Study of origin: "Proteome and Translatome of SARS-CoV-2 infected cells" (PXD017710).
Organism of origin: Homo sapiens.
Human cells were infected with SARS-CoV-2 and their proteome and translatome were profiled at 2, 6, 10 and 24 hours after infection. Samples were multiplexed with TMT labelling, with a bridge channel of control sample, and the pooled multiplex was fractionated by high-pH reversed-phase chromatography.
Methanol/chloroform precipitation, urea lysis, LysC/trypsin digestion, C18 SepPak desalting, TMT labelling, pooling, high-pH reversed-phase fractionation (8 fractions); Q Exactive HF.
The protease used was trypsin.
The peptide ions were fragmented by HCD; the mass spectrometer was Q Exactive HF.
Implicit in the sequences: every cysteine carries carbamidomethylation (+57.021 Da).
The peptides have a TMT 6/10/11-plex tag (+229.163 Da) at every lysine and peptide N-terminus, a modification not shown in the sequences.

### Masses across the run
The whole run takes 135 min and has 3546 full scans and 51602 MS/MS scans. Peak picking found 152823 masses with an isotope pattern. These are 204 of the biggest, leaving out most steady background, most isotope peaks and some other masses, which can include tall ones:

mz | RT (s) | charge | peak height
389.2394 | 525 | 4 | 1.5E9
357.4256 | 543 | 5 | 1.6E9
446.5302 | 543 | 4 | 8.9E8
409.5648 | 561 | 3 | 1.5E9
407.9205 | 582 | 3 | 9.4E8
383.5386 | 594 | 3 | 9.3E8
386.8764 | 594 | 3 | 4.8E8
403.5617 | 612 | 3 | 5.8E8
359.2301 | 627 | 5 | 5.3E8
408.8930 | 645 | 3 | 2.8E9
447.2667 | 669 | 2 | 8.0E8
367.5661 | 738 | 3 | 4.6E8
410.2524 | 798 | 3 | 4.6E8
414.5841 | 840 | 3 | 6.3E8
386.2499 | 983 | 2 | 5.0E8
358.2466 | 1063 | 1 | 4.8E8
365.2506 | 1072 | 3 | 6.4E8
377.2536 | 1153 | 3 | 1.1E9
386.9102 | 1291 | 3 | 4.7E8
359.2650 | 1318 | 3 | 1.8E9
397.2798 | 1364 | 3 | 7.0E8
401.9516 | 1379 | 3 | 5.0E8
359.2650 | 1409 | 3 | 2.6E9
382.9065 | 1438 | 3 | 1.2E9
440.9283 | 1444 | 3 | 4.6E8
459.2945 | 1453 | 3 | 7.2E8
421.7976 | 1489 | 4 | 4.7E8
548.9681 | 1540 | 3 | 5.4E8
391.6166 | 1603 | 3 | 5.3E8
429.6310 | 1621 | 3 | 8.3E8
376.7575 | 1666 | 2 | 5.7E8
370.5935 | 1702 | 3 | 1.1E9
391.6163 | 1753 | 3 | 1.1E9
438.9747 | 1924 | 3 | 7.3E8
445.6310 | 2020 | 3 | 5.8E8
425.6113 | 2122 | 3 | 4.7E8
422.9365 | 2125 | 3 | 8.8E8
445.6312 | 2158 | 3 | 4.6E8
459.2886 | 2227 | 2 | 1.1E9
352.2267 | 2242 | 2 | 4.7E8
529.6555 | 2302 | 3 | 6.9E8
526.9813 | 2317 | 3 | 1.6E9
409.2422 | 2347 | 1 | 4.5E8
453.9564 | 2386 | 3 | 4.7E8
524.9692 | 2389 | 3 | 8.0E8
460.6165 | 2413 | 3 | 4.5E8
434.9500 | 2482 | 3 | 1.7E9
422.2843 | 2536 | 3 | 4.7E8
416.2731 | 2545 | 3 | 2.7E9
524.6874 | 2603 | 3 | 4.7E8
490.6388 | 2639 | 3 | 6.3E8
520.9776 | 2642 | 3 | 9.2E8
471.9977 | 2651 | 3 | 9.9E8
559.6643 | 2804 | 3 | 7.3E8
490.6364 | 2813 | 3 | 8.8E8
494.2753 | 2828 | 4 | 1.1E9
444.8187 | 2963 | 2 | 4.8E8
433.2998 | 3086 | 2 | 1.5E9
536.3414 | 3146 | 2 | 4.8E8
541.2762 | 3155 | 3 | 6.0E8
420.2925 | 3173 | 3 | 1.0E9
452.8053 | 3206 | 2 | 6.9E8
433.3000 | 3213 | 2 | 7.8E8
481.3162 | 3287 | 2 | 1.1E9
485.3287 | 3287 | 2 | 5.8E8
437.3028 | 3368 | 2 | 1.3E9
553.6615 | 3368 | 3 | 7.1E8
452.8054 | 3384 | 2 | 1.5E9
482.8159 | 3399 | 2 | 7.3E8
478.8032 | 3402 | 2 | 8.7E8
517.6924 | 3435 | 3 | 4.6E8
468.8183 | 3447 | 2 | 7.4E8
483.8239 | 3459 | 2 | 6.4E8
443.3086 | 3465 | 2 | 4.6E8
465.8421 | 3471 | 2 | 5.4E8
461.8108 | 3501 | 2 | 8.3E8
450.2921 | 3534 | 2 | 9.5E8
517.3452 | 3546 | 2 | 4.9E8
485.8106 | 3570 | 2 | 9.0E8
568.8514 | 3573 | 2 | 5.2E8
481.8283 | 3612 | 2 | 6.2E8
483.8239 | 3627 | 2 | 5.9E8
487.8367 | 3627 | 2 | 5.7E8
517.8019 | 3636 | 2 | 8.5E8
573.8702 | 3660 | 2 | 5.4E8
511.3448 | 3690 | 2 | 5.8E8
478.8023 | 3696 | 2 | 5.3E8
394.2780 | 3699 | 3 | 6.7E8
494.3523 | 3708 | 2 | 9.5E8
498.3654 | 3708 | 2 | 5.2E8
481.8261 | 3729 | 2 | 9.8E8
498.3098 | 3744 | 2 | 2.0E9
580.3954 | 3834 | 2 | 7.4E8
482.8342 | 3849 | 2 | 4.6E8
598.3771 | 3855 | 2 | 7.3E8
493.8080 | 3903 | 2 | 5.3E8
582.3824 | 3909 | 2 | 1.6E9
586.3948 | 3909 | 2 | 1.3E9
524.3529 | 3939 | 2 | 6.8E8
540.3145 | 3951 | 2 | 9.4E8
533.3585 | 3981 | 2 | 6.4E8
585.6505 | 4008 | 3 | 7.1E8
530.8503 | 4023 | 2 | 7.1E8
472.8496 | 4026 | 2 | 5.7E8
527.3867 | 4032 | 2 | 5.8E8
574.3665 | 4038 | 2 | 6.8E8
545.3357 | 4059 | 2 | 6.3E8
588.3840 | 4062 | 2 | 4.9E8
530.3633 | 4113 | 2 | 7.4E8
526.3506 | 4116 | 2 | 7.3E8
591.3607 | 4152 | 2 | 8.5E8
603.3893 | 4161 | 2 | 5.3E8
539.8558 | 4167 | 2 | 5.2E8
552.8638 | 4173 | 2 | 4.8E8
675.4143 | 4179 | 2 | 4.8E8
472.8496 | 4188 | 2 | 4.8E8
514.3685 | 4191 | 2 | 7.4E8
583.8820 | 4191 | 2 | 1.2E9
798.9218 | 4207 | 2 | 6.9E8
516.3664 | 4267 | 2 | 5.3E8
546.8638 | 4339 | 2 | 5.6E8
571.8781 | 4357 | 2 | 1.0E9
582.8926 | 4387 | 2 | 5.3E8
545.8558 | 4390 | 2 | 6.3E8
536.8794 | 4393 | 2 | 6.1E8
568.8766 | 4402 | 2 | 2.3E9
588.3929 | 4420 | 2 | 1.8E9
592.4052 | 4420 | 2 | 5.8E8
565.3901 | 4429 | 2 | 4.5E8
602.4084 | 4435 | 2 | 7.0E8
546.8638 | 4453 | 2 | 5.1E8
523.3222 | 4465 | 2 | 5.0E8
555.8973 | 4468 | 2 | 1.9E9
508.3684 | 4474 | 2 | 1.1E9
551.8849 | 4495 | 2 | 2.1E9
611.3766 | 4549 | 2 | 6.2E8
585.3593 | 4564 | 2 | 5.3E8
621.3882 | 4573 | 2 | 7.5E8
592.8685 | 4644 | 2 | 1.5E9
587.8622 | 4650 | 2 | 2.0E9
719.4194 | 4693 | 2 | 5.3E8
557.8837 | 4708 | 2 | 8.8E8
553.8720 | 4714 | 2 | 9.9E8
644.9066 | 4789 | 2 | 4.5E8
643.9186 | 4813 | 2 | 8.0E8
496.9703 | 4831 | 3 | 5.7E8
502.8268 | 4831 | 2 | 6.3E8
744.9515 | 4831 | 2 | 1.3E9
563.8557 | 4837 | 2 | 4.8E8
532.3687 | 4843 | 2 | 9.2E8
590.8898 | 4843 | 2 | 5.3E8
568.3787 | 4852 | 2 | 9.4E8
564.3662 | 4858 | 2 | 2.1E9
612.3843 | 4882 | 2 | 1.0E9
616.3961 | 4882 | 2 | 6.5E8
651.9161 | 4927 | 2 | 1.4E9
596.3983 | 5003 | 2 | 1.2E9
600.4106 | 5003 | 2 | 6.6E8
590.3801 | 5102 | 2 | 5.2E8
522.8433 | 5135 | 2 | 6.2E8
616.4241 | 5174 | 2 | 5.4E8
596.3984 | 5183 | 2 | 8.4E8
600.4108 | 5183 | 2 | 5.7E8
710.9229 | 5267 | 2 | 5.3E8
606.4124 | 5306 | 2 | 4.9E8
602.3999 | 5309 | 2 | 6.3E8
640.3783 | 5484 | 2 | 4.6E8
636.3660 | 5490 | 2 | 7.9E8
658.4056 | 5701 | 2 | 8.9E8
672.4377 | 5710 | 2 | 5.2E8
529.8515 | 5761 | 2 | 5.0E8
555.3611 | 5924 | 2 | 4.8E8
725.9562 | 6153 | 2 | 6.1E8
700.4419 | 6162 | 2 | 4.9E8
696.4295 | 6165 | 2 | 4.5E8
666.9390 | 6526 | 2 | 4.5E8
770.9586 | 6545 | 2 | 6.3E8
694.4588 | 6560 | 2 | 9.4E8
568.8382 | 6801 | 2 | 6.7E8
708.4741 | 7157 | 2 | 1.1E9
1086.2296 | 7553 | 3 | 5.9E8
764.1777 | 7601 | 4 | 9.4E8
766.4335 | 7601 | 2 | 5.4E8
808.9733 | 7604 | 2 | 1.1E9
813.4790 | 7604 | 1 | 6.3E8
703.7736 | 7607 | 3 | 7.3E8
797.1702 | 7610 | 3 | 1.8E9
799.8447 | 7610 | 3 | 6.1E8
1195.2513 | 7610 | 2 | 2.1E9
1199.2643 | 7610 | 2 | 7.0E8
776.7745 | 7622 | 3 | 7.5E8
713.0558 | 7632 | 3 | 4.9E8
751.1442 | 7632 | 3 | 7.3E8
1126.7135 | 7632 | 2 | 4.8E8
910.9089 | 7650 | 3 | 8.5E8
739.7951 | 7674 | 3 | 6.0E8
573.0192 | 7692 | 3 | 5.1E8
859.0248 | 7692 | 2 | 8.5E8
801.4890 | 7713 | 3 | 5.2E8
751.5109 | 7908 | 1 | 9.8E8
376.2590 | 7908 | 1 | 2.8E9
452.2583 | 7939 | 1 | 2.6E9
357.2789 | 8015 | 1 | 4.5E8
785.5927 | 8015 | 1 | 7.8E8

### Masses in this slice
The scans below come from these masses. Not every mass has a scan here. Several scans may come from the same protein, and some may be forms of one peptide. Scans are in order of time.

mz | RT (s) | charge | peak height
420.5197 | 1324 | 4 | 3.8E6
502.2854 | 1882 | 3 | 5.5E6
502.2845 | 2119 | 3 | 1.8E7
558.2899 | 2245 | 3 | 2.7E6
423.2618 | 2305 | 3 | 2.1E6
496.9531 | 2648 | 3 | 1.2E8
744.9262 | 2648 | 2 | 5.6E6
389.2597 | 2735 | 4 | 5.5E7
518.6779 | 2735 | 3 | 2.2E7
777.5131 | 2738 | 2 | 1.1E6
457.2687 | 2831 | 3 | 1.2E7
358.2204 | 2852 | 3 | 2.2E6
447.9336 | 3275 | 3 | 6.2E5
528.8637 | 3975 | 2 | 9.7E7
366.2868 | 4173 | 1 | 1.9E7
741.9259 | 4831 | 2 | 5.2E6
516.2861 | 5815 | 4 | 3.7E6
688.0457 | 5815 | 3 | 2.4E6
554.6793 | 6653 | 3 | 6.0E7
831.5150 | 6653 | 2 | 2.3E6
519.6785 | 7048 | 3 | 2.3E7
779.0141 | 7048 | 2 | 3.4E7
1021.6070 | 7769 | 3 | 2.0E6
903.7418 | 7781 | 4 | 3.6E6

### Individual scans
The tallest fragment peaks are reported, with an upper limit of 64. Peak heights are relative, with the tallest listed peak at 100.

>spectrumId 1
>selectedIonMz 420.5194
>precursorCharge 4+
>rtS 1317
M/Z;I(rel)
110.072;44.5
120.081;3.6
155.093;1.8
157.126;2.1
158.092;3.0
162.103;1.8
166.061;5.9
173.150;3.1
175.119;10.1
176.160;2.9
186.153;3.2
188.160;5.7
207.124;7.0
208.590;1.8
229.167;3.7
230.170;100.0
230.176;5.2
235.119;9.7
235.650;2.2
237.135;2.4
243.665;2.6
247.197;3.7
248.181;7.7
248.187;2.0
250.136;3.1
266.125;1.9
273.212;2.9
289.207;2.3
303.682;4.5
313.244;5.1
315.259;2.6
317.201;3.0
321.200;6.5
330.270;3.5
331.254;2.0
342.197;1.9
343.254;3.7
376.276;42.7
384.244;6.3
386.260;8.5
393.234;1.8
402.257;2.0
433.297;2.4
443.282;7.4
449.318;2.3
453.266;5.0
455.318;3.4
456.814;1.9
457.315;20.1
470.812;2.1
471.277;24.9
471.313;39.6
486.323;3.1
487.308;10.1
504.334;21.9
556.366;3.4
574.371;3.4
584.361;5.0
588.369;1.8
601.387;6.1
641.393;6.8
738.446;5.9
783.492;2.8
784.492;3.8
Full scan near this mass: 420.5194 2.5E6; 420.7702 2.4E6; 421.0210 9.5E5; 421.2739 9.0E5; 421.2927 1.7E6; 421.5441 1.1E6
Match: PGSIKPHQK (prob. 99%)
Assigned peaks:
imm H 110.072
int(PH-28) 207.124
intact tag 230.170
int(PH) 235.119
int(HQ) 266.125
y3^2 321.200
y1 376.276
b2 384.244
a3 443.282
b3-18 453.266
int(KP) 455.318
b3 471.277
b5^2 471.313
y2-18 486.323
y2-17 487.308
y2 504.334
a4 556.366
b4 584.361
b7^2 588.369
y3 641.393
y4 738.446

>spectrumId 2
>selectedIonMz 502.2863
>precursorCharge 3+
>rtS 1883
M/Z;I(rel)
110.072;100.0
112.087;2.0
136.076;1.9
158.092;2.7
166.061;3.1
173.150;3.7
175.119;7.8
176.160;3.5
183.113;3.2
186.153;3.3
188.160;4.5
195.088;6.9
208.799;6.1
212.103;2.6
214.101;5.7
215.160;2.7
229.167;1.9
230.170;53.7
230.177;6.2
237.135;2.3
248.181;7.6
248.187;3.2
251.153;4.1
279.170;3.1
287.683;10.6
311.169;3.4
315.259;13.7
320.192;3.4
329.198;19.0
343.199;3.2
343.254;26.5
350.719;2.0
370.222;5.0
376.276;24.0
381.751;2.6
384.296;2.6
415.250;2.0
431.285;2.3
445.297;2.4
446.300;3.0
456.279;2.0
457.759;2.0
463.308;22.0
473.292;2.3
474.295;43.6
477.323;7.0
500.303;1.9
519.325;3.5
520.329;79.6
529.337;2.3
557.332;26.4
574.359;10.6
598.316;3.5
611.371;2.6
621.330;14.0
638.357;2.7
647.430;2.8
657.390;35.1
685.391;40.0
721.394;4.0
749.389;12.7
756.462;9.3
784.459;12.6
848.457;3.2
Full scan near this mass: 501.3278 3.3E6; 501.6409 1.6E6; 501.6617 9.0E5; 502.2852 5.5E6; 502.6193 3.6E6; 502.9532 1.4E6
Match: IMM(+15.99)QVHGSK (prob. 99%)
Assigned peaks:
imm H 110.072
int(HG) 195.088
intact tag 230.170
int(VH) 237.135
a1 315.259
y4-18^2 320.192
y4^2 329.198
b1 343.254
y5-17^2 370.222
y1 376.276
y2-18 445.297
a2 446.300
y2 463.308
b2 474.295
y3 520.329
b3-64 557.332
b3 621.330
y4 657.390
b4-64 685.391
a4 721.394
b4 749.389
y5 756.462
b5-64 784.459
b5 848.457

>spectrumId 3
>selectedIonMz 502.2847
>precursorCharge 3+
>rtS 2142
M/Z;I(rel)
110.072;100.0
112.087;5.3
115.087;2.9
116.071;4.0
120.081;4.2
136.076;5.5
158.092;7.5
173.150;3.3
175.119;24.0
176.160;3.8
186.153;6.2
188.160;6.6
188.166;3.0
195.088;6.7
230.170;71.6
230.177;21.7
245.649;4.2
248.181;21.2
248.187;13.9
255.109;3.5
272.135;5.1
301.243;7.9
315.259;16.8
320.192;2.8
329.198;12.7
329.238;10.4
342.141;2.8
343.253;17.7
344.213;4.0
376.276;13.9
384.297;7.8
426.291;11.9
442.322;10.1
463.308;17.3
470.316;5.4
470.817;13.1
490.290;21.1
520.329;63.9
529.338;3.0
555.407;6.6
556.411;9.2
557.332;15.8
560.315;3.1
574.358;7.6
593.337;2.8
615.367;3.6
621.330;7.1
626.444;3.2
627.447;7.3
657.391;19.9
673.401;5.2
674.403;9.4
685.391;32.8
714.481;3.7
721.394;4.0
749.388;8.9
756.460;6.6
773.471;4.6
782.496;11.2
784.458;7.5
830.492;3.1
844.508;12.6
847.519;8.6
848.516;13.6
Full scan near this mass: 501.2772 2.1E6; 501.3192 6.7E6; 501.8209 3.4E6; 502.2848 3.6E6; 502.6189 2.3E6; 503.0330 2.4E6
Same precursor as scan 2, but 4 min later. A modification may sit on another residue here, which would move the fragments between the two sites. Recurring here: that scan's b3, b4, y1, y2, y3, y4, y4^2 and y5.
Match: IM(+15.99)MQVHGSK (prob. 99%)
Assigned peaks:
imm H 110.072
intact tag 230.170
a1 315.259
y4-18^2 320.192
y4^2 329.198
b1 343.253
y1 376.276
b2-64 426.291
y2 463.308
b2 490.290
y3 520.329
b3-64 557.332
a3 593.337
b3 621.330
y4 657.391
b4-64 685.391
a4 721.394
b4 749.388
y5 756.460
b5-64 784.458

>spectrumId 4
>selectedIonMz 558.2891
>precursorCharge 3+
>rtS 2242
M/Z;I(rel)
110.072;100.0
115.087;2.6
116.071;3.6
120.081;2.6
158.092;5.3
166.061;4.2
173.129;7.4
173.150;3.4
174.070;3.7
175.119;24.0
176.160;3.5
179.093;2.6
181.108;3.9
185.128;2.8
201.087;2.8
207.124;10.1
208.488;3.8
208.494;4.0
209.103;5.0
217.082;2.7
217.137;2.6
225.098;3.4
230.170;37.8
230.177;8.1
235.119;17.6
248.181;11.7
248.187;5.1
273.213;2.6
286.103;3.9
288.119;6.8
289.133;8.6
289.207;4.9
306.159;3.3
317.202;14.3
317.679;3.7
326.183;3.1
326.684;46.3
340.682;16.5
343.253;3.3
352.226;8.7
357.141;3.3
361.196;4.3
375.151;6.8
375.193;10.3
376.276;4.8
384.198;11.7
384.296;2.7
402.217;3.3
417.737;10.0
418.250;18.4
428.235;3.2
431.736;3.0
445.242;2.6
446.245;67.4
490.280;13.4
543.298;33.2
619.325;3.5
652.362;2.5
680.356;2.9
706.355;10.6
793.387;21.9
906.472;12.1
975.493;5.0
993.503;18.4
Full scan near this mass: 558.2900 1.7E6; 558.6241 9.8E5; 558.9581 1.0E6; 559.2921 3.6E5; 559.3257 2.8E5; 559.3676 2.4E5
Match: SEPHSLSSEALMR (prob. 99%)
Assigned peaks:
imm H 110.072
y1-17 158.092
y1 175.119
int(AL) 185.128
int(EA) 201.087
int(PH-28) 207.124
int(SE) 217.082
int(HS) 225.098
intact tag 230.170
int(PH) 235.119
int(SEA) 288.119
y2-17 289.133
a1 289.207
y2 306.159
b1 317.202
b4^2 340.682
int(SSEA) 375.151
b5-18^2 375.193
b5^2 384.198
y3-17 402.217
a2 418.250
b2-18 428.235
b6-18^2 431.736
b2 446.245
y4 490.280
b3 543.298
y5 619.325
a4 652.362
b4 680.356
y6 706.355
y7 793.387
y8 906.472
y9-18 975.493
y9 993.503

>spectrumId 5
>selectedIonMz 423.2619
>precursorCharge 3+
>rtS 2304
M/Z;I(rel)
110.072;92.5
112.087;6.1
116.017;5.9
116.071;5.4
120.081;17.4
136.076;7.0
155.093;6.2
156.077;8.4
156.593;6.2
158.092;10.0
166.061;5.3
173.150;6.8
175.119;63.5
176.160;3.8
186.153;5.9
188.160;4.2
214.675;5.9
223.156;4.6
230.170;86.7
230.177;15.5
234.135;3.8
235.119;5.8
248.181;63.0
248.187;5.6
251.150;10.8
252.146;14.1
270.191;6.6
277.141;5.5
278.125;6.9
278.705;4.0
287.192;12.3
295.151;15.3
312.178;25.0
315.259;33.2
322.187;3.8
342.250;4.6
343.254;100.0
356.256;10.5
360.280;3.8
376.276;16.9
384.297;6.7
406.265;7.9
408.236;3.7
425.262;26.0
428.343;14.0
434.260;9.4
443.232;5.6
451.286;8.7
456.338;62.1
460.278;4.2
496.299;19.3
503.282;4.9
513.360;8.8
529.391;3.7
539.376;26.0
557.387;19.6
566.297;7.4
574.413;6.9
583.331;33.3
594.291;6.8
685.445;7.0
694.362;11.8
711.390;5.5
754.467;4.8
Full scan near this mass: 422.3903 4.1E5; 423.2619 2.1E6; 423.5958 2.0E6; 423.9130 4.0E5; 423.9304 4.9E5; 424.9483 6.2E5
Match: LITQSALHR (prob. 99%)
Assigned peaks:
imm H 110.072
imm R-17 112.087
y2^2 156.593
y1-17 158.092
y1 175.119
int(LH-28) 223.156
intact tag 230.170
int(LH) 251.150
y2-17 295.151
y2 312.178
a1 315.259
int(ALH) 322.187
b1 343.254
y3-17 408.236
y3 425.262
a2 428.343
b2 456.338
y4 496.299
a3 529.391
b3-18 539.376
b3 557.387
y5 583.331
b4 685.445
y6-17 694.362
y6 711.390
b5-18 754.467

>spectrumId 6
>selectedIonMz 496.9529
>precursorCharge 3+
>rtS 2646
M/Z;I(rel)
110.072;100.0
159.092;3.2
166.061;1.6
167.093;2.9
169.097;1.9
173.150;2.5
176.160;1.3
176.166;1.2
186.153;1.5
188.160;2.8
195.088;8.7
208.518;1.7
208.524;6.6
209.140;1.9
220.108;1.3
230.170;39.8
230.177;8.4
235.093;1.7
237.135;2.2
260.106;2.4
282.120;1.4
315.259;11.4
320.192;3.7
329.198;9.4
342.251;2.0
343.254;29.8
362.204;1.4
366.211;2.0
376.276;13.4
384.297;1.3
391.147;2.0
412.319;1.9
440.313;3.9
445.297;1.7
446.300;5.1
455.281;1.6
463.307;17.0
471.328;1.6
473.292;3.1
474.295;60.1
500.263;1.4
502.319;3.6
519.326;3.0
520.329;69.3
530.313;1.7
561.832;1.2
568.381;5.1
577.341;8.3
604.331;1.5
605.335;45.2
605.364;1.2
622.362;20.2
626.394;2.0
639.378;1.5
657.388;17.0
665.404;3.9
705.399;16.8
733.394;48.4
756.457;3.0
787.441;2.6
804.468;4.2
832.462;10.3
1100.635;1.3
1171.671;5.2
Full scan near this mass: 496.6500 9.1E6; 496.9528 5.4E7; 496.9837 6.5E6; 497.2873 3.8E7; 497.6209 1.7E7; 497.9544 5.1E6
Against scan 3, the neutral mass is about 16.00 Da lighter. Recurring here: that scan's b1, y1, y2, y3, y4, y4^2 and y5. Moved by the same mass: scan 3's b2 to 474.295, b3 to 605.335, b4 to 733.394.
Match: IMMQVHGSK (prob. 99%)
Assigned peaks:
imm H 110.072
int(HG-28) 167.093
int(HG) 195.088
int(VH-28) 209.140
intact tag 230.170
int(VH) 237.135
int(MQ) 260.106
int(HGS) 282.120
a1 315.259
y4-18^2 320.192
y4^2 329.198
b1 343.254
y1 376.276
int(MMQ) 391.147
y2-18 445.297
a2 446.300
y2 463.307
b2 474.295
y3-18 502.319
y3 520.329
a3 577.341
b3 605.335
y4-18 639.378
y4 657.388
a4 705.399
b4 733.394
y5 756.457
a5 804.468
b5 832.462

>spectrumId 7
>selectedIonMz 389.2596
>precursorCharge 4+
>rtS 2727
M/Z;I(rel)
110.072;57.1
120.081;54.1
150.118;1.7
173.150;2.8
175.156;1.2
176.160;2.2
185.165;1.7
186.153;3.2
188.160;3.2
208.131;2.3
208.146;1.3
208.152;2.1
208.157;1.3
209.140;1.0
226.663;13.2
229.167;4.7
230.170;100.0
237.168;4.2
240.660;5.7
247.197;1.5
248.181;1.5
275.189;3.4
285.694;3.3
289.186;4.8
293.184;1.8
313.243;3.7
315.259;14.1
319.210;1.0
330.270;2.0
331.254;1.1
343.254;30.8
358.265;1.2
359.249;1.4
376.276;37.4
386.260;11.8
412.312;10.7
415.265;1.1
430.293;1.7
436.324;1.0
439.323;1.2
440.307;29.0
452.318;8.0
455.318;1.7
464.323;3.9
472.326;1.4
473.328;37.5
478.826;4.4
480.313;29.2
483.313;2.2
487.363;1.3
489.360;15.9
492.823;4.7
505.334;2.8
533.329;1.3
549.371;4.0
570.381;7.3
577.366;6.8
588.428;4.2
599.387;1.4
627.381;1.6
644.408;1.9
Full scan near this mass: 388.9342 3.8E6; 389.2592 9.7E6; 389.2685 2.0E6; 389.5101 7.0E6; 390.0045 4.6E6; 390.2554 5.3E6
Match: IHFKPPK (prob. 99%)
Assigned peaks:
imm H 110.072
imm F 120.081
intact tag 230.170
y2^2 237.168
b2^2 240.660
y3^2 285.694
a1 315.259
b1 343.254
y1-18 358.265
y1-17 359.249
y1 376.276
a2 452.318
y2-18 455.318
y4^2 464.323
y2 473.328
b2 480.313
b4^2 492.823
int(FK) 505.334
y3 570.381
a3 599.387
b3 627.381

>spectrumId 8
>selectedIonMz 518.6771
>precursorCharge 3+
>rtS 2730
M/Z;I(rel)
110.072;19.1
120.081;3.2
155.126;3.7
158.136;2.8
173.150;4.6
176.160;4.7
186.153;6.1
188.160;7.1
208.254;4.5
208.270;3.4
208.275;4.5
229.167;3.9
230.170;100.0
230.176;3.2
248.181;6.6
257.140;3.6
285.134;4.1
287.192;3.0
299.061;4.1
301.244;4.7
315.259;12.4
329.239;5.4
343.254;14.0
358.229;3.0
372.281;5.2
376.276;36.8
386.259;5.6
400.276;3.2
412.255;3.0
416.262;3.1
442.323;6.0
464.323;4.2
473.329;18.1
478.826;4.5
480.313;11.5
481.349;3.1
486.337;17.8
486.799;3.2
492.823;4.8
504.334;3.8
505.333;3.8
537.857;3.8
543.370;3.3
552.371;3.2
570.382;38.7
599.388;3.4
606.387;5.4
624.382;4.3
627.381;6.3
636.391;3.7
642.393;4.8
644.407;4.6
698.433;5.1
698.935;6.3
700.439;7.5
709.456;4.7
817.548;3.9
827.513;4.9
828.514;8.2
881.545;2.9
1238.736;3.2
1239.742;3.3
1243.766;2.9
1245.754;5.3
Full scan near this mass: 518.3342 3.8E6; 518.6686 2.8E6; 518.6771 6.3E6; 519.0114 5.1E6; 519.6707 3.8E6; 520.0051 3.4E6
The same neutral mass as scan 7, in a different charge state and at about the same time. Shared peaks include that scan's b1, b2, b3, b4^2, y1, y2, y3 and y4^2.
Match: IHFKPPK (prob. 99%)
Assigned peaks:
imm H 110.072
imm F 120.081
intact tag 230.170
a1 315.259
b1 343.254
y1 376.276
y4^2 464.323
y2 473.329
b2 480.313
b4^2 492.823
y5^2 537.857
y3-18 552.371
y3 570.382
a3 599.388
y6^2 606.387
b3 627.381
int(HFK) 642.393

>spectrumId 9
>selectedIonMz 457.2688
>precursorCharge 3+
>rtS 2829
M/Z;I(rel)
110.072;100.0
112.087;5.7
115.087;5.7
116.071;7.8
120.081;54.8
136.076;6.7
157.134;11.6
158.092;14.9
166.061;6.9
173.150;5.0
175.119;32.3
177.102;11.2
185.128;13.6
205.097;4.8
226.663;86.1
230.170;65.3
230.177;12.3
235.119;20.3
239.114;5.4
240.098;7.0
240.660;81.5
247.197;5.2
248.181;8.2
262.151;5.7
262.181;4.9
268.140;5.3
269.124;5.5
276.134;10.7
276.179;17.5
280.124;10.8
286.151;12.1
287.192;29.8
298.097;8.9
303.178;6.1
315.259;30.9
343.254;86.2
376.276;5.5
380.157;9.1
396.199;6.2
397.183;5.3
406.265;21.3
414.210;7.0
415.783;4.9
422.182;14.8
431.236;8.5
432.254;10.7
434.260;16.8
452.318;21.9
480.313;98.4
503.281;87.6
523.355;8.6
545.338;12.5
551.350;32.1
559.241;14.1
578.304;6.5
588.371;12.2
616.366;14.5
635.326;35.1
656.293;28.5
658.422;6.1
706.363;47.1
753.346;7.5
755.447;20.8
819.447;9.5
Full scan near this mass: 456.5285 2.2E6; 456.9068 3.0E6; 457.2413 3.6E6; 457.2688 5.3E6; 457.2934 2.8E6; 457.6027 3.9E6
Match: LHALAGFQQR (prob. 99%)
Assigned peaks:
imm H 110.072
imm R-17 112.087
imm F 120.081
int(AL-28) 157.134
y1-17 158.092
y1 175.119
int(GF-28) 177.102
int(AL) 185.128
int(GF) 205.097
intact tag 230.170
b2^2 240.660
int(FQ) 276.134
b3^2 276.179
y2-17 286.151
y2 303.178
a1 315.259
b1 343.254
y3-17 414.210
y3 431.236
a2 452.318
b2 480.313
a3 523.355
b3 551.350
y4 578.304
y5 635.326
y6 706.363
y7 819.447

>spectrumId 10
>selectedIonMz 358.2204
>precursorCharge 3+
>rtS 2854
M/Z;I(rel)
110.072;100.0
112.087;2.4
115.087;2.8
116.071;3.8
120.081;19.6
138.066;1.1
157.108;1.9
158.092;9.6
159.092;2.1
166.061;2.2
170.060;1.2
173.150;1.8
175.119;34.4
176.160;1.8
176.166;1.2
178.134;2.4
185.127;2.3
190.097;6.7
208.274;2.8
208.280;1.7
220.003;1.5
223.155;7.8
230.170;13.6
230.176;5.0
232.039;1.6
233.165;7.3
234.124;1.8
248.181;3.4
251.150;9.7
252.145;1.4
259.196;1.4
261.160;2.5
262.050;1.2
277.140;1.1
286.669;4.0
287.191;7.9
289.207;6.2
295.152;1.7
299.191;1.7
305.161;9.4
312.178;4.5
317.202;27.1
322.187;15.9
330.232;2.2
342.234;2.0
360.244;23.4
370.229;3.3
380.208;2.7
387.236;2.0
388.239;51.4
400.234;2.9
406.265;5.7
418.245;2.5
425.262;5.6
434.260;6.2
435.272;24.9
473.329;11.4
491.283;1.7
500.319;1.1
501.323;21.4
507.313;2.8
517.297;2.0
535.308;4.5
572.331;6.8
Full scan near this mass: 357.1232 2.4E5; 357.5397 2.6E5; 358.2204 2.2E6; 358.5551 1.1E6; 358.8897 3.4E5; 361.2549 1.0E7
Match: SALHLFR (prob. 75%); GTIHLFR (prob. 20%)
More than one peptide fits the precursor and some of the fragments.
Assigned peaks, taking the likeliest candidate:
imm H 110.072
imm R-17 112.087
imm F 120.081
y1-18 157.108
y1-17 158.092
y1 175.119
int(AL) 185.127
int(LH-28) 223.155
intact tag 230.170
int(LF-28) 233.165
int(LH) 251.150
int(LF) 261.160
y4^2 286.669
a1 289.207
y2-17 305.161
b1 317.202
y2 322.187
a2 360.244
b2-18 370.229
b2 388.239
y3-17 418.245
y3 435.272
a3 473.329
b3 501.323
y4 572.331

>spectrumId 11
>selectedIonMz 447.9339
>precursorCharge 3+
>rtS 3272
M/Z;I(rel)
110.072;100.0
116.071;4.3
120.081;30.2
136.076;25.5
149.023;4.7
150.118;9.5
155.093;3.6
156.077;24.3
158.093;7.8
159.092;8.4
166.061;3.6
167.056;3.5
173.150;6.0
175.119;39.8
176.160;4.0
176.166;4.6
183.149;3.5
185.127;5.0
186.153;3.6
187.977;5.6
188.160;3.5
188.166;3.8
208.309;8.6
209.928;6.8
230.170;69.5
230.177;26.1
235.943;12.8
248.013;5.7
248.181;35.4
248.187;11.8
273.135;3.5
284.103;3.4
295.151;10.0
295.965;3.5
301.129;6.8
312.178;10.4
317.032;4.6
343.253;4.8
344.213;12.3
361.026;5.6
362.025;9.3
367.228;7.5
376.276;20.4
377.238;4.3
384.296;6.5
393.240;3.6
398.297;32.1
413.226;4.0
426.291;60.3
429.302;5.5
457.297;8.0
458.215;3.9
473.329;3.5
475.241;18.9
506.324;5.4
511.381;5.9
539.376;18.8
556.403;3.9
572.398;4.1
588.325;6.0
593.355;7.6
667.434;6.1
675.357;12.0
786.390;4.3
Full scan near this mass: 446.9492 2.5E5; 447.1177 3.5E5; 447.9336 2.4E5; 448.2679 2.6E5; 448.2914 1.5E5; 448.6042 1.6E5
Match: PVLQSLYHR (prob. 99%)
Assigned peaks:
imm H 110.072
imm Y 136.076
y1-17 158.093
y1 175.119
intact tag 230.170
int(YH-28) 273.135
y2-17 295.151
int(YH) 301.129
y2 312.178
a2 398.297
b2 426.291
y3-17 458.215
y3 475.241
a3 511.381
b3 539.376
y4 588.325
b4 667.434
y5 675.357
y6-17 786.390

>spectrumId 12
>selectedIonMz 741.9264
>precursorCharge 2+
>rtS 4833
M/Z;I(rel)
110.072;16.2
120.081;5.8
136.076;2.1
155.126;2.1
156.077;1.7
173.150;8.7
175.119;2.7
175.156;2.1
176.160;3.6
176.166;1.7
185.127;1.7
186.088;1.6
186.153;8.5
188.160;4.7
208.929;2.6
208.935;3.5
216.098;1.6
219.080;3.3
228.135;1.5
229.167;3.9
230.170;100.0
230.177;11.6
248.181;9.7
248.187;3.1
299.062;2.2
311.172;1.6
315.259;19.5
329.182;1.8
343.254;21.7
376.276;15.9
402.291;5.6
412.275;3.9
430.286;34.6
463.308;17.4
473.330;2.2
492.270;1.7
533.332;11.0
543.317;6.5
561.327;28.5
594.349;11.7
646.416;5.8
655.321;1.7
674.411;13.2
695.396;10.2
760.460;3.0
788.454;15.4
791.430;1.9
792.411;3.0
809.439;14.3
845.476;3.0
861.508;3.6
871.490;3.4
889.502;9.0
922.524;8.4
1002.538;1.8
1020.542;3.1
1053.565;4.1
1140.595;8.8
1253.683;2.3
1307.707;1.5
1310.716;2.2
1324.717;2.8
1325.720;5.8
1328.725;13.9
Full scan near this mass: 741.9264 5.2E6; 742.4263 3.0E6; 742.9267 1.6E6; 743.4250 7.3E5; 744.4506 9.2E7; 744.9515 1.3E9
Match: LSMINTMSK (prob. 99%)
Assigned peaks:
int(NT) 216.098
int(SM) 219.080
int(IN) 228.135
intact tag 230.170
int(INT-18) 311.172
a1 315.259
int(INT) 329.182
b1 343.254
y1 376.276
a2 402.291
b2-18 412.275
b2 430.286
y2 463.308
a3 533.332
b3-18 543.317
b3 561.327
y3 594.349
a4 646.416
b4 674.411
y4 695.396
a5 760.460
b5 788.454
y5-18 791.430
y5-17 792.411
y5 809.439
a6 861.508
b6-18 871.490
b6 889.502
y6 922.524
b7-18 1002.538
b7 1020.542
y7 1053.565
y8 1140.595

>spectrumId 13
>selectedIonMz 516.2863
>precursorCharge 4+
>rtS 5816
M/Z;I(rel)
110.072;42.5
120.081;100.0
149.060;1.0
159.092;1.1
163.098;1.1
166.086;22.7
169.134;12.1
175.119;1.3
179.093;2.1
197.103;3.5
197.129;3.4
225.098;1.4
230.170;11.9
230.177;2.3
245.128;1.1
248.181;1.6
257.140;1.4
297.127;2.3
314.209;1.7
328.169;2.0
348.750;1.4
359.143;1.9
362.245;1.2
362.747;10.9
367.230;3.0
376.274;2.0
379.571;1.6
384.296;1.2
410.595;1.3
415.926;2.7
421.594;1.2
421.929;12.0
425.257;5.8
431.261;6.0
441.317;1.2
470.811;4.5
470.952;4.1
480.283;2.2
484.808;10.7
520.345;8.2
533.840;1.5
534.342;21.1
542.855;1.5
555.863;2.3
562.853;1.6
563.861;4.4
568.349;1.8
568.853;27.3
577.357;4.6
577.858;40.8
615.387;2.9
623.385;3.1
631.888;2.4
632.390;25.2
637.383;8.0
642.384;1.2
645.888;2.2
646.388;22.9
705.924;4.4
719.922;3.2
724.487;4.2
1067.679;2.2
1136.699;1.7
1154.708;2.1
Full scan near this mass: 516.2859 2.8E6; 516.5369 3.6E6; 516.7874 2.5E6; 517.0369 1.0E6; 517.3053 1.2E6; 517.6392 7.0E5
Match: HKPFVSHFMPVMF (prob. 99%)
Assigned peaks:
imm H 110.072
imm F 120.081
y1 166.086
int(PV-28) 169.134
int(SH-28) 197.103
int(PV) 197.129
int(SH) 225.098
intact tag 230.170
int(PF) 245.128
y2 297.127
int(MPV) 328.169
b2^2 362.747
b1 367.230
b7^3 431.261
b8^3 480.283
b4^2 484.808
b5^2 534.342
b6-18^2 568.853
b6^2 577.858
b7-18^2 637.383
b7^2 646.388
b8^2 719.922
b2 724.487
b5 1067.679
b6-18 1136.699
b6 1154.708

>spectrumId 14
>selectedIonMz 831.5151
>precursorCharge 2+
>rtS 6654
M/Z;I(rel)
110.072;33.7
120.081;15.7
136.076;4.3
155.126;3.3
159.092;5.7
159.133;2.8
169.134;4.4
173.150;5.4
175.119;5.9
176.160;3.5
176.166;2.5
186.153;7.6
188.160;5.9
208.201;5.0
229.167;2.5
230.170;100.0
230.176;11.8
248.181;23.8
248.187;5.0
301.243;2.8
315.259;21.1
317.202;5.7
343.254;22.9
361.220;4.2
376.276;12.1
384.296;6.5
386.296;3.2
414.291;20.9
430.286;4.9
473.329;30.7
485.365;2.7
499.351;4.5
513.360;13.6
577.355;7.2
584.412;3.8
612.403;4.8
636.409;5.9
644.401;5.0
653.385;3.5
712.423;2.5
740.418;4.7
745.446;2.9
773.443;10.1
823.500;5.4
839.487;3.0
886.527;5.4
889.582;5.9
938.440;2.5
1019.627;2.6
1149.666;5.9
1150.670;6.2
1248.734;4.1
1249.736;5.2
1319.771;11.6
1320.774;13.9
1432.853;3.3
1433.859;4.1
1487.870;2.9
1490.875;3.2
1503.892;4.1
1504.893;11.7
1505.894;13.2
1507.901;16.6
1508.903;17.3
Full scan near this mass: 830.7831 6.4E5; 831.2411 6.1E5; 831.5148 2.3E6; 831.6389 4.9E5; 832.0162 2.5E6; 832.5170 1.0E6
Match: IAVMELFRPK (prob. 99%)
Assigned peaks:
imm F 120.081
intact tag 230.170
a1 315.259
b1 343.254
y1 376.276
a2 386.296
b2 414.291
y2 473.329
a3 485.365
b3 513.360
y3-17 612.403
b4 644.401
a5 745.446
b5 773.443
b6 886.527
y5 889.582
y7 1149.666
y7 isotope 1150.670
y8 1248.734
y8 isotope 1249.736
y9 1319.771
y9 isotope 1320.774

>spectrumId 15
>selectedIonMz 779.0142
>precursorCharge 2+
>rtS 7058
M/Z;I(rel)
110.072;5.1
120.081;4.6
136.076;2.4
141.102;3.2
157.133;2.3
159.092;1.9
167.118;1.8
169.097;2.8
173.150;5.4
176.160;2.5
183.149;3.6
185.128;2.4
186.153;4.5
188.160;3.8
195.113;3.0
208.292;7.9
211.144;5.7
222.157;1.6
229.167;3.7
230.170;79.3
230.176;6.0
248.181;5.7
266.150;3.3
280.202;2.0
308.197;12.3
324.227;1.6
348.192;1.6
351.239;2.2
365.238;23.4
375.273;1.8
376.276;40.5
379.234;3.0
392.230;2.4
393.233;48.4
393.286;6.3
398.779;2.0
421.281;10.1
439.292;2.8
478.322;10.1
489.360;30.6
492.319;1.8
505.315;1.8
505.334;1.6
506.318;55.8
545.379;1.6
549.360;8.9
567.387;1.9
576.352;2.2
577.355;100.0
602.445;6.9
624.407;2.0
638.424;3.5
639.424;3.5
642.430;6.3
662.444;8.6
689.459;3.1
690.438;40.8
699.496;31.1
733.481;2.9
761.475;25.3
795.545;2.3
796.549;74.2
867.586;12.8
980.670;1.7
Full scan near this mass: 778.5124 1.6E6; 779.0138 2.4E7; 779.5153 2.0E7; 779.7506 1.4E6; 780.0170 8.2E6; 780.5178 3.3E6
Match: YLAIAPPIIK (prob. 99%)
Assigned peaks:
imm Y 136.076
int(AP-28) 141.102
int(LA-28) 157.133
int(PP-28) 167.118
int(AP) 169.097
int(PI-28) 183.149
int(LA) 185.128
int(PP) 195.113
int(PI) 211.144
intact tag 230.170
int(APP) 266.150
int(PPI) 308.197
int(PII) 324.227
a1 365.238
y1 376.276
int(IAPP) 379.234
b1 393.233
y5^2 398.779
int(PPII) 421.281
a2 478.322
y2 489.360
b2 506.318
a3 549.360
b3 577.355
y3 602.445
a4 662.444
b4 690.438
y4 699.496
a5 733.481
b5 761.475
y5 796.549
y6 867.586
y7 980.670

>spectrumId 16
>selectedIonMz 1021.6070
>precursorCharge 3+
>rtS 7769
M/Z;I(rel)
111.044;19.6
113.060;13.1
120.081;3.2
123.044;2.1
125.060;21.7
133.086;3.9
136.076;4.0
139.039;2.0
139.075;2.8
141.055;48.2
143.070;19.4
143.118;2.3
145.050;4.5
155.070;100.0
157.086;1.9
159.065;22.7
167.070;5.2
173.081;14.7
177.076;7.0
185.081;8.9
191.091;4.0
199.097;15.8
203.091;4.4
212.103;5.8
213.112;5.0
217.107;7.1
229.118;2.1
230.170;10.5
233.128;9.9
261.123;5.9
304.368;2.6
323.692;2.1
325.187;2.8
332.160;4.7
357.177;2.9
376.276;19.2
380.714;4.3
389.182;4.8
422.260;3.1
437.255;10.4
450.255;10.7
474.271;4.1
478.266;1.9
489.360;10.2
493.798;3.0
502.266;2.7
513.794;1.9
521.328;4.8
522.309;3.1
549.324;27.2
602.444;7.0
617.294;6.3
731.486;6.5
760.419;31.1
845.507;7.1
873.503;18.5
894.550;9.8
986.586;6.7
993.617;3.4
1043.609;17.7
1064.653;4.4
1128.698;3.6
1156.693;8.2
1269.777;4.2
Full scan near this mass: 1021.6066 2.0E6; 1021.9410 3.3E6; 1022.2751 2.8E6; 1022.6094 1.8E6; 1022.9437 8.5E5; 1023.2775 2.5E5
Match: GYVPNLLGIIPYAGIDLAVYELLK (prob. 99%)
Assigned peaks:
imm Y 136.076
intact tag 230.170
int(PNL) 325.187
int(PYA) 332.160
int(AGID) 357.177
y1 376.276
int(PYAG) 389.182
a2 422.260
b2 450.255
y2 489.360
int(PYAGI) 502.266
a3 521.328
b3 549.324
y3 602.444
int(PYAGID) 617.294
y4 731.486
b5 760.419
a6 845.507
b6 873.503
y5 894.550
b7 986.586
y6 993.617
b8 1043.609
y7 1064.653
a9 1128.698
b9 1156.693
b10 1269.777

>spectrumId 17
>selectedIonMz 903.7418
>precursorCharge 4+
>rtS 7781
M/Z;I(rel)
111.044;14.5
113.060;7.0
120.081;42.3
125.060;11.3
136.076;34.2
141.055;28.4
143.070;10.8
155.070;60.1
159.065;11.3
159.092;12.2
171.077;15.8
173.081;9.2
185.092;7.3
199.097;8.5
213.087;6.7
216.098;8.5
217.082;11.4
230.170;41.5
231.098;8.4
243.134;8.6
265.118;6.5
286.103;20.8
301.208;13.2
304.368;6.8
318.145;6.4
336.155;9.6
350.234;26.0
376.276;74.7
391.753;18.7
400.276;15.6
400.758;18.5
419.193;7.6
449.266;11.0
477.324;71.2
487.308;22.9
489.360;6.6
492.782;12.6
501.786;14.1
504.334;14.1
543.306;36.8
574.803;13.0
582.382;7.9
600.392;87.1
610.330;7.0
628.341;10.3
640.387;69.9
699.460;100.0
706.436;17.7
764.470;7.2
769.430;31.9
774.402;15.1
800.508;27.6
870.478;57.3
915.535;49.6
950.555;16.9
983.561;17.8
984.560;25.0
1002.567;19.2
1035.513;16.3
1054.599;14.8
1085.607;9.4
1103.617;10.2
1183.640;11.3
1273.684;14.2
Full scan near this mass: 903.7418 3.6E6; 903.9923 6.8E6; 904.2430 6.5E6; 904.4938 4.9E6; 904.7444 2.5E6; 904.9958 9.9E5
Match: AVSLVTDSTSTFLSQTTYALIEAITEYTK (prob. 99%)
Assigned peaks:
imm F 120.081
imm Y 136.076
int(TE-18) 213.087
int(SQ) 216.098
int(TD) 217.082
intact tag 230.170
int(TE) 231.098
int(IE) 243.134
int(TY) 265.118
b1 301.208
int(STF-18) 318.145
int(STF) 336.155
y1 376.276
b2 400.276
y2 477.324
b3 487.308
b4-18 582.382
b4 600.392
y3 640.387
b5 699.460
y4 769.430
b6 800.508
y5 870.478
b7 915.535
y6 983.561
b8-18 984.560
b8 1002.567
y7 1054.599
b9-18 1085.607
b9 1103.617
y8 1183.640
b11-18 1273.684

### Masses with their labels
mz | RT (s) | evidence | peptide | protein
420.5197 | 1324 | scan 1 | PGSIKPHQK | TUFM
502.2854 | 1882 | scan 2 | IMM(+15.99)QVHGSK | SLC25A24
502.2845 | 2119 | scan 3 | IM(+15.99)MQVHGSK | SLC25A24
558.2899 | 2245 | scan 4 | SEPHSLSSEALMR | DIABLO
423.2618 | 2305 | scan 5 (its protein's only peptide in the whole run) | LITQSALHR | SCNM1 (rests on one peptide)
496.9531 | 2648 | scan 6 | IMMQVHGSK | SLC25A24
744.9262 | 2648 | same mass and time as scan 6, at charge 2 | IMMQVHGSK | SLC25A24
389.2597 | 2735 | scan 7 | IHFKPPK | MIX23
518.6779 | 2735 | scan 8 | IHFKPPK | MIX23
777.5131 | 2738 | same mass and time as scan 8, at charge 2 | IHFKPPK | MIX23
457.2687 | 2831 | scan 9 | LHALAGFQQR | NSUN5 (or a close relative)
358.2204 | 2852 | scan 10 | SALHLFR (uncertain) | ARFGEF3, if the peptide is right
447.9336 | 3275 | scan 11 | PVLQSLYHR | ARFGEF3
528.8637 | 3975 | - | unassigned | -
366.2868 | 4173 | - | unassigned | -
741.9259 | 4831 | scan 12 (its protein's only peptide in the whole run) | LSMINTMSK | SH3GL2 (rests on one peptide)
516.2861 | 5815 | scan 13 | HKPFVSHFMPVMF | TUFM
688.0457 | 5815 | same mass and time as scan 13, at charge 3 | HKPFVSHFMPVMF | TUFM
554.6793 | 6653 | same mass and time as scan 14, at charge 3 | IAVMELFRPK | DDB1
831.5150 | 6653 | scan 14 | IAVMELFRPK | DDB1
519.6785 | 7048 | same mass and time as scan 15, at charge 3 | YLAIAPPIIK | DDB1
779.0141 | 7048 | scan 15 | YLAIAPPIIK | DDB1
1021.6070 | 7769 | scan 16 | GYVPNLLGIIPYAGIDLAVYELLK | SLC25A24
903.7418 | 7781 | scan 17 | AVSLVTDSTSTFLSQTTYALIEAITEYTK | DIABLO

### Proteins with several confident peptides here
- Scans 1 and 13: 2 peptides of Elongation factor Tu, mitochondrial (TUFM, P49411). These scans cover residues 346-354 and 370-382 of its 455 residues.
- Scans 2, 3, 6 and 16: 2 peptides of Mitochondrial adenyl nucleotide antiporter SLC25A24 (SLC25A24, Q6NUK1). These scans cover residues 220-228 and 346-369 of its 477 residues.
- Scans 4 and 17: 2 peptides of Diablo IAP-binding mitochondrial protein (DIABLO, Q9NR28). These scans cover residues 63-75 and 77-105 of its 239 residues.
- Scans 14 and 15: 2 peptides of DNA damage-binding protein 1 (DDB1, Q16531). These scans cover residues 61-70 and 245-254 of its 1140 residues.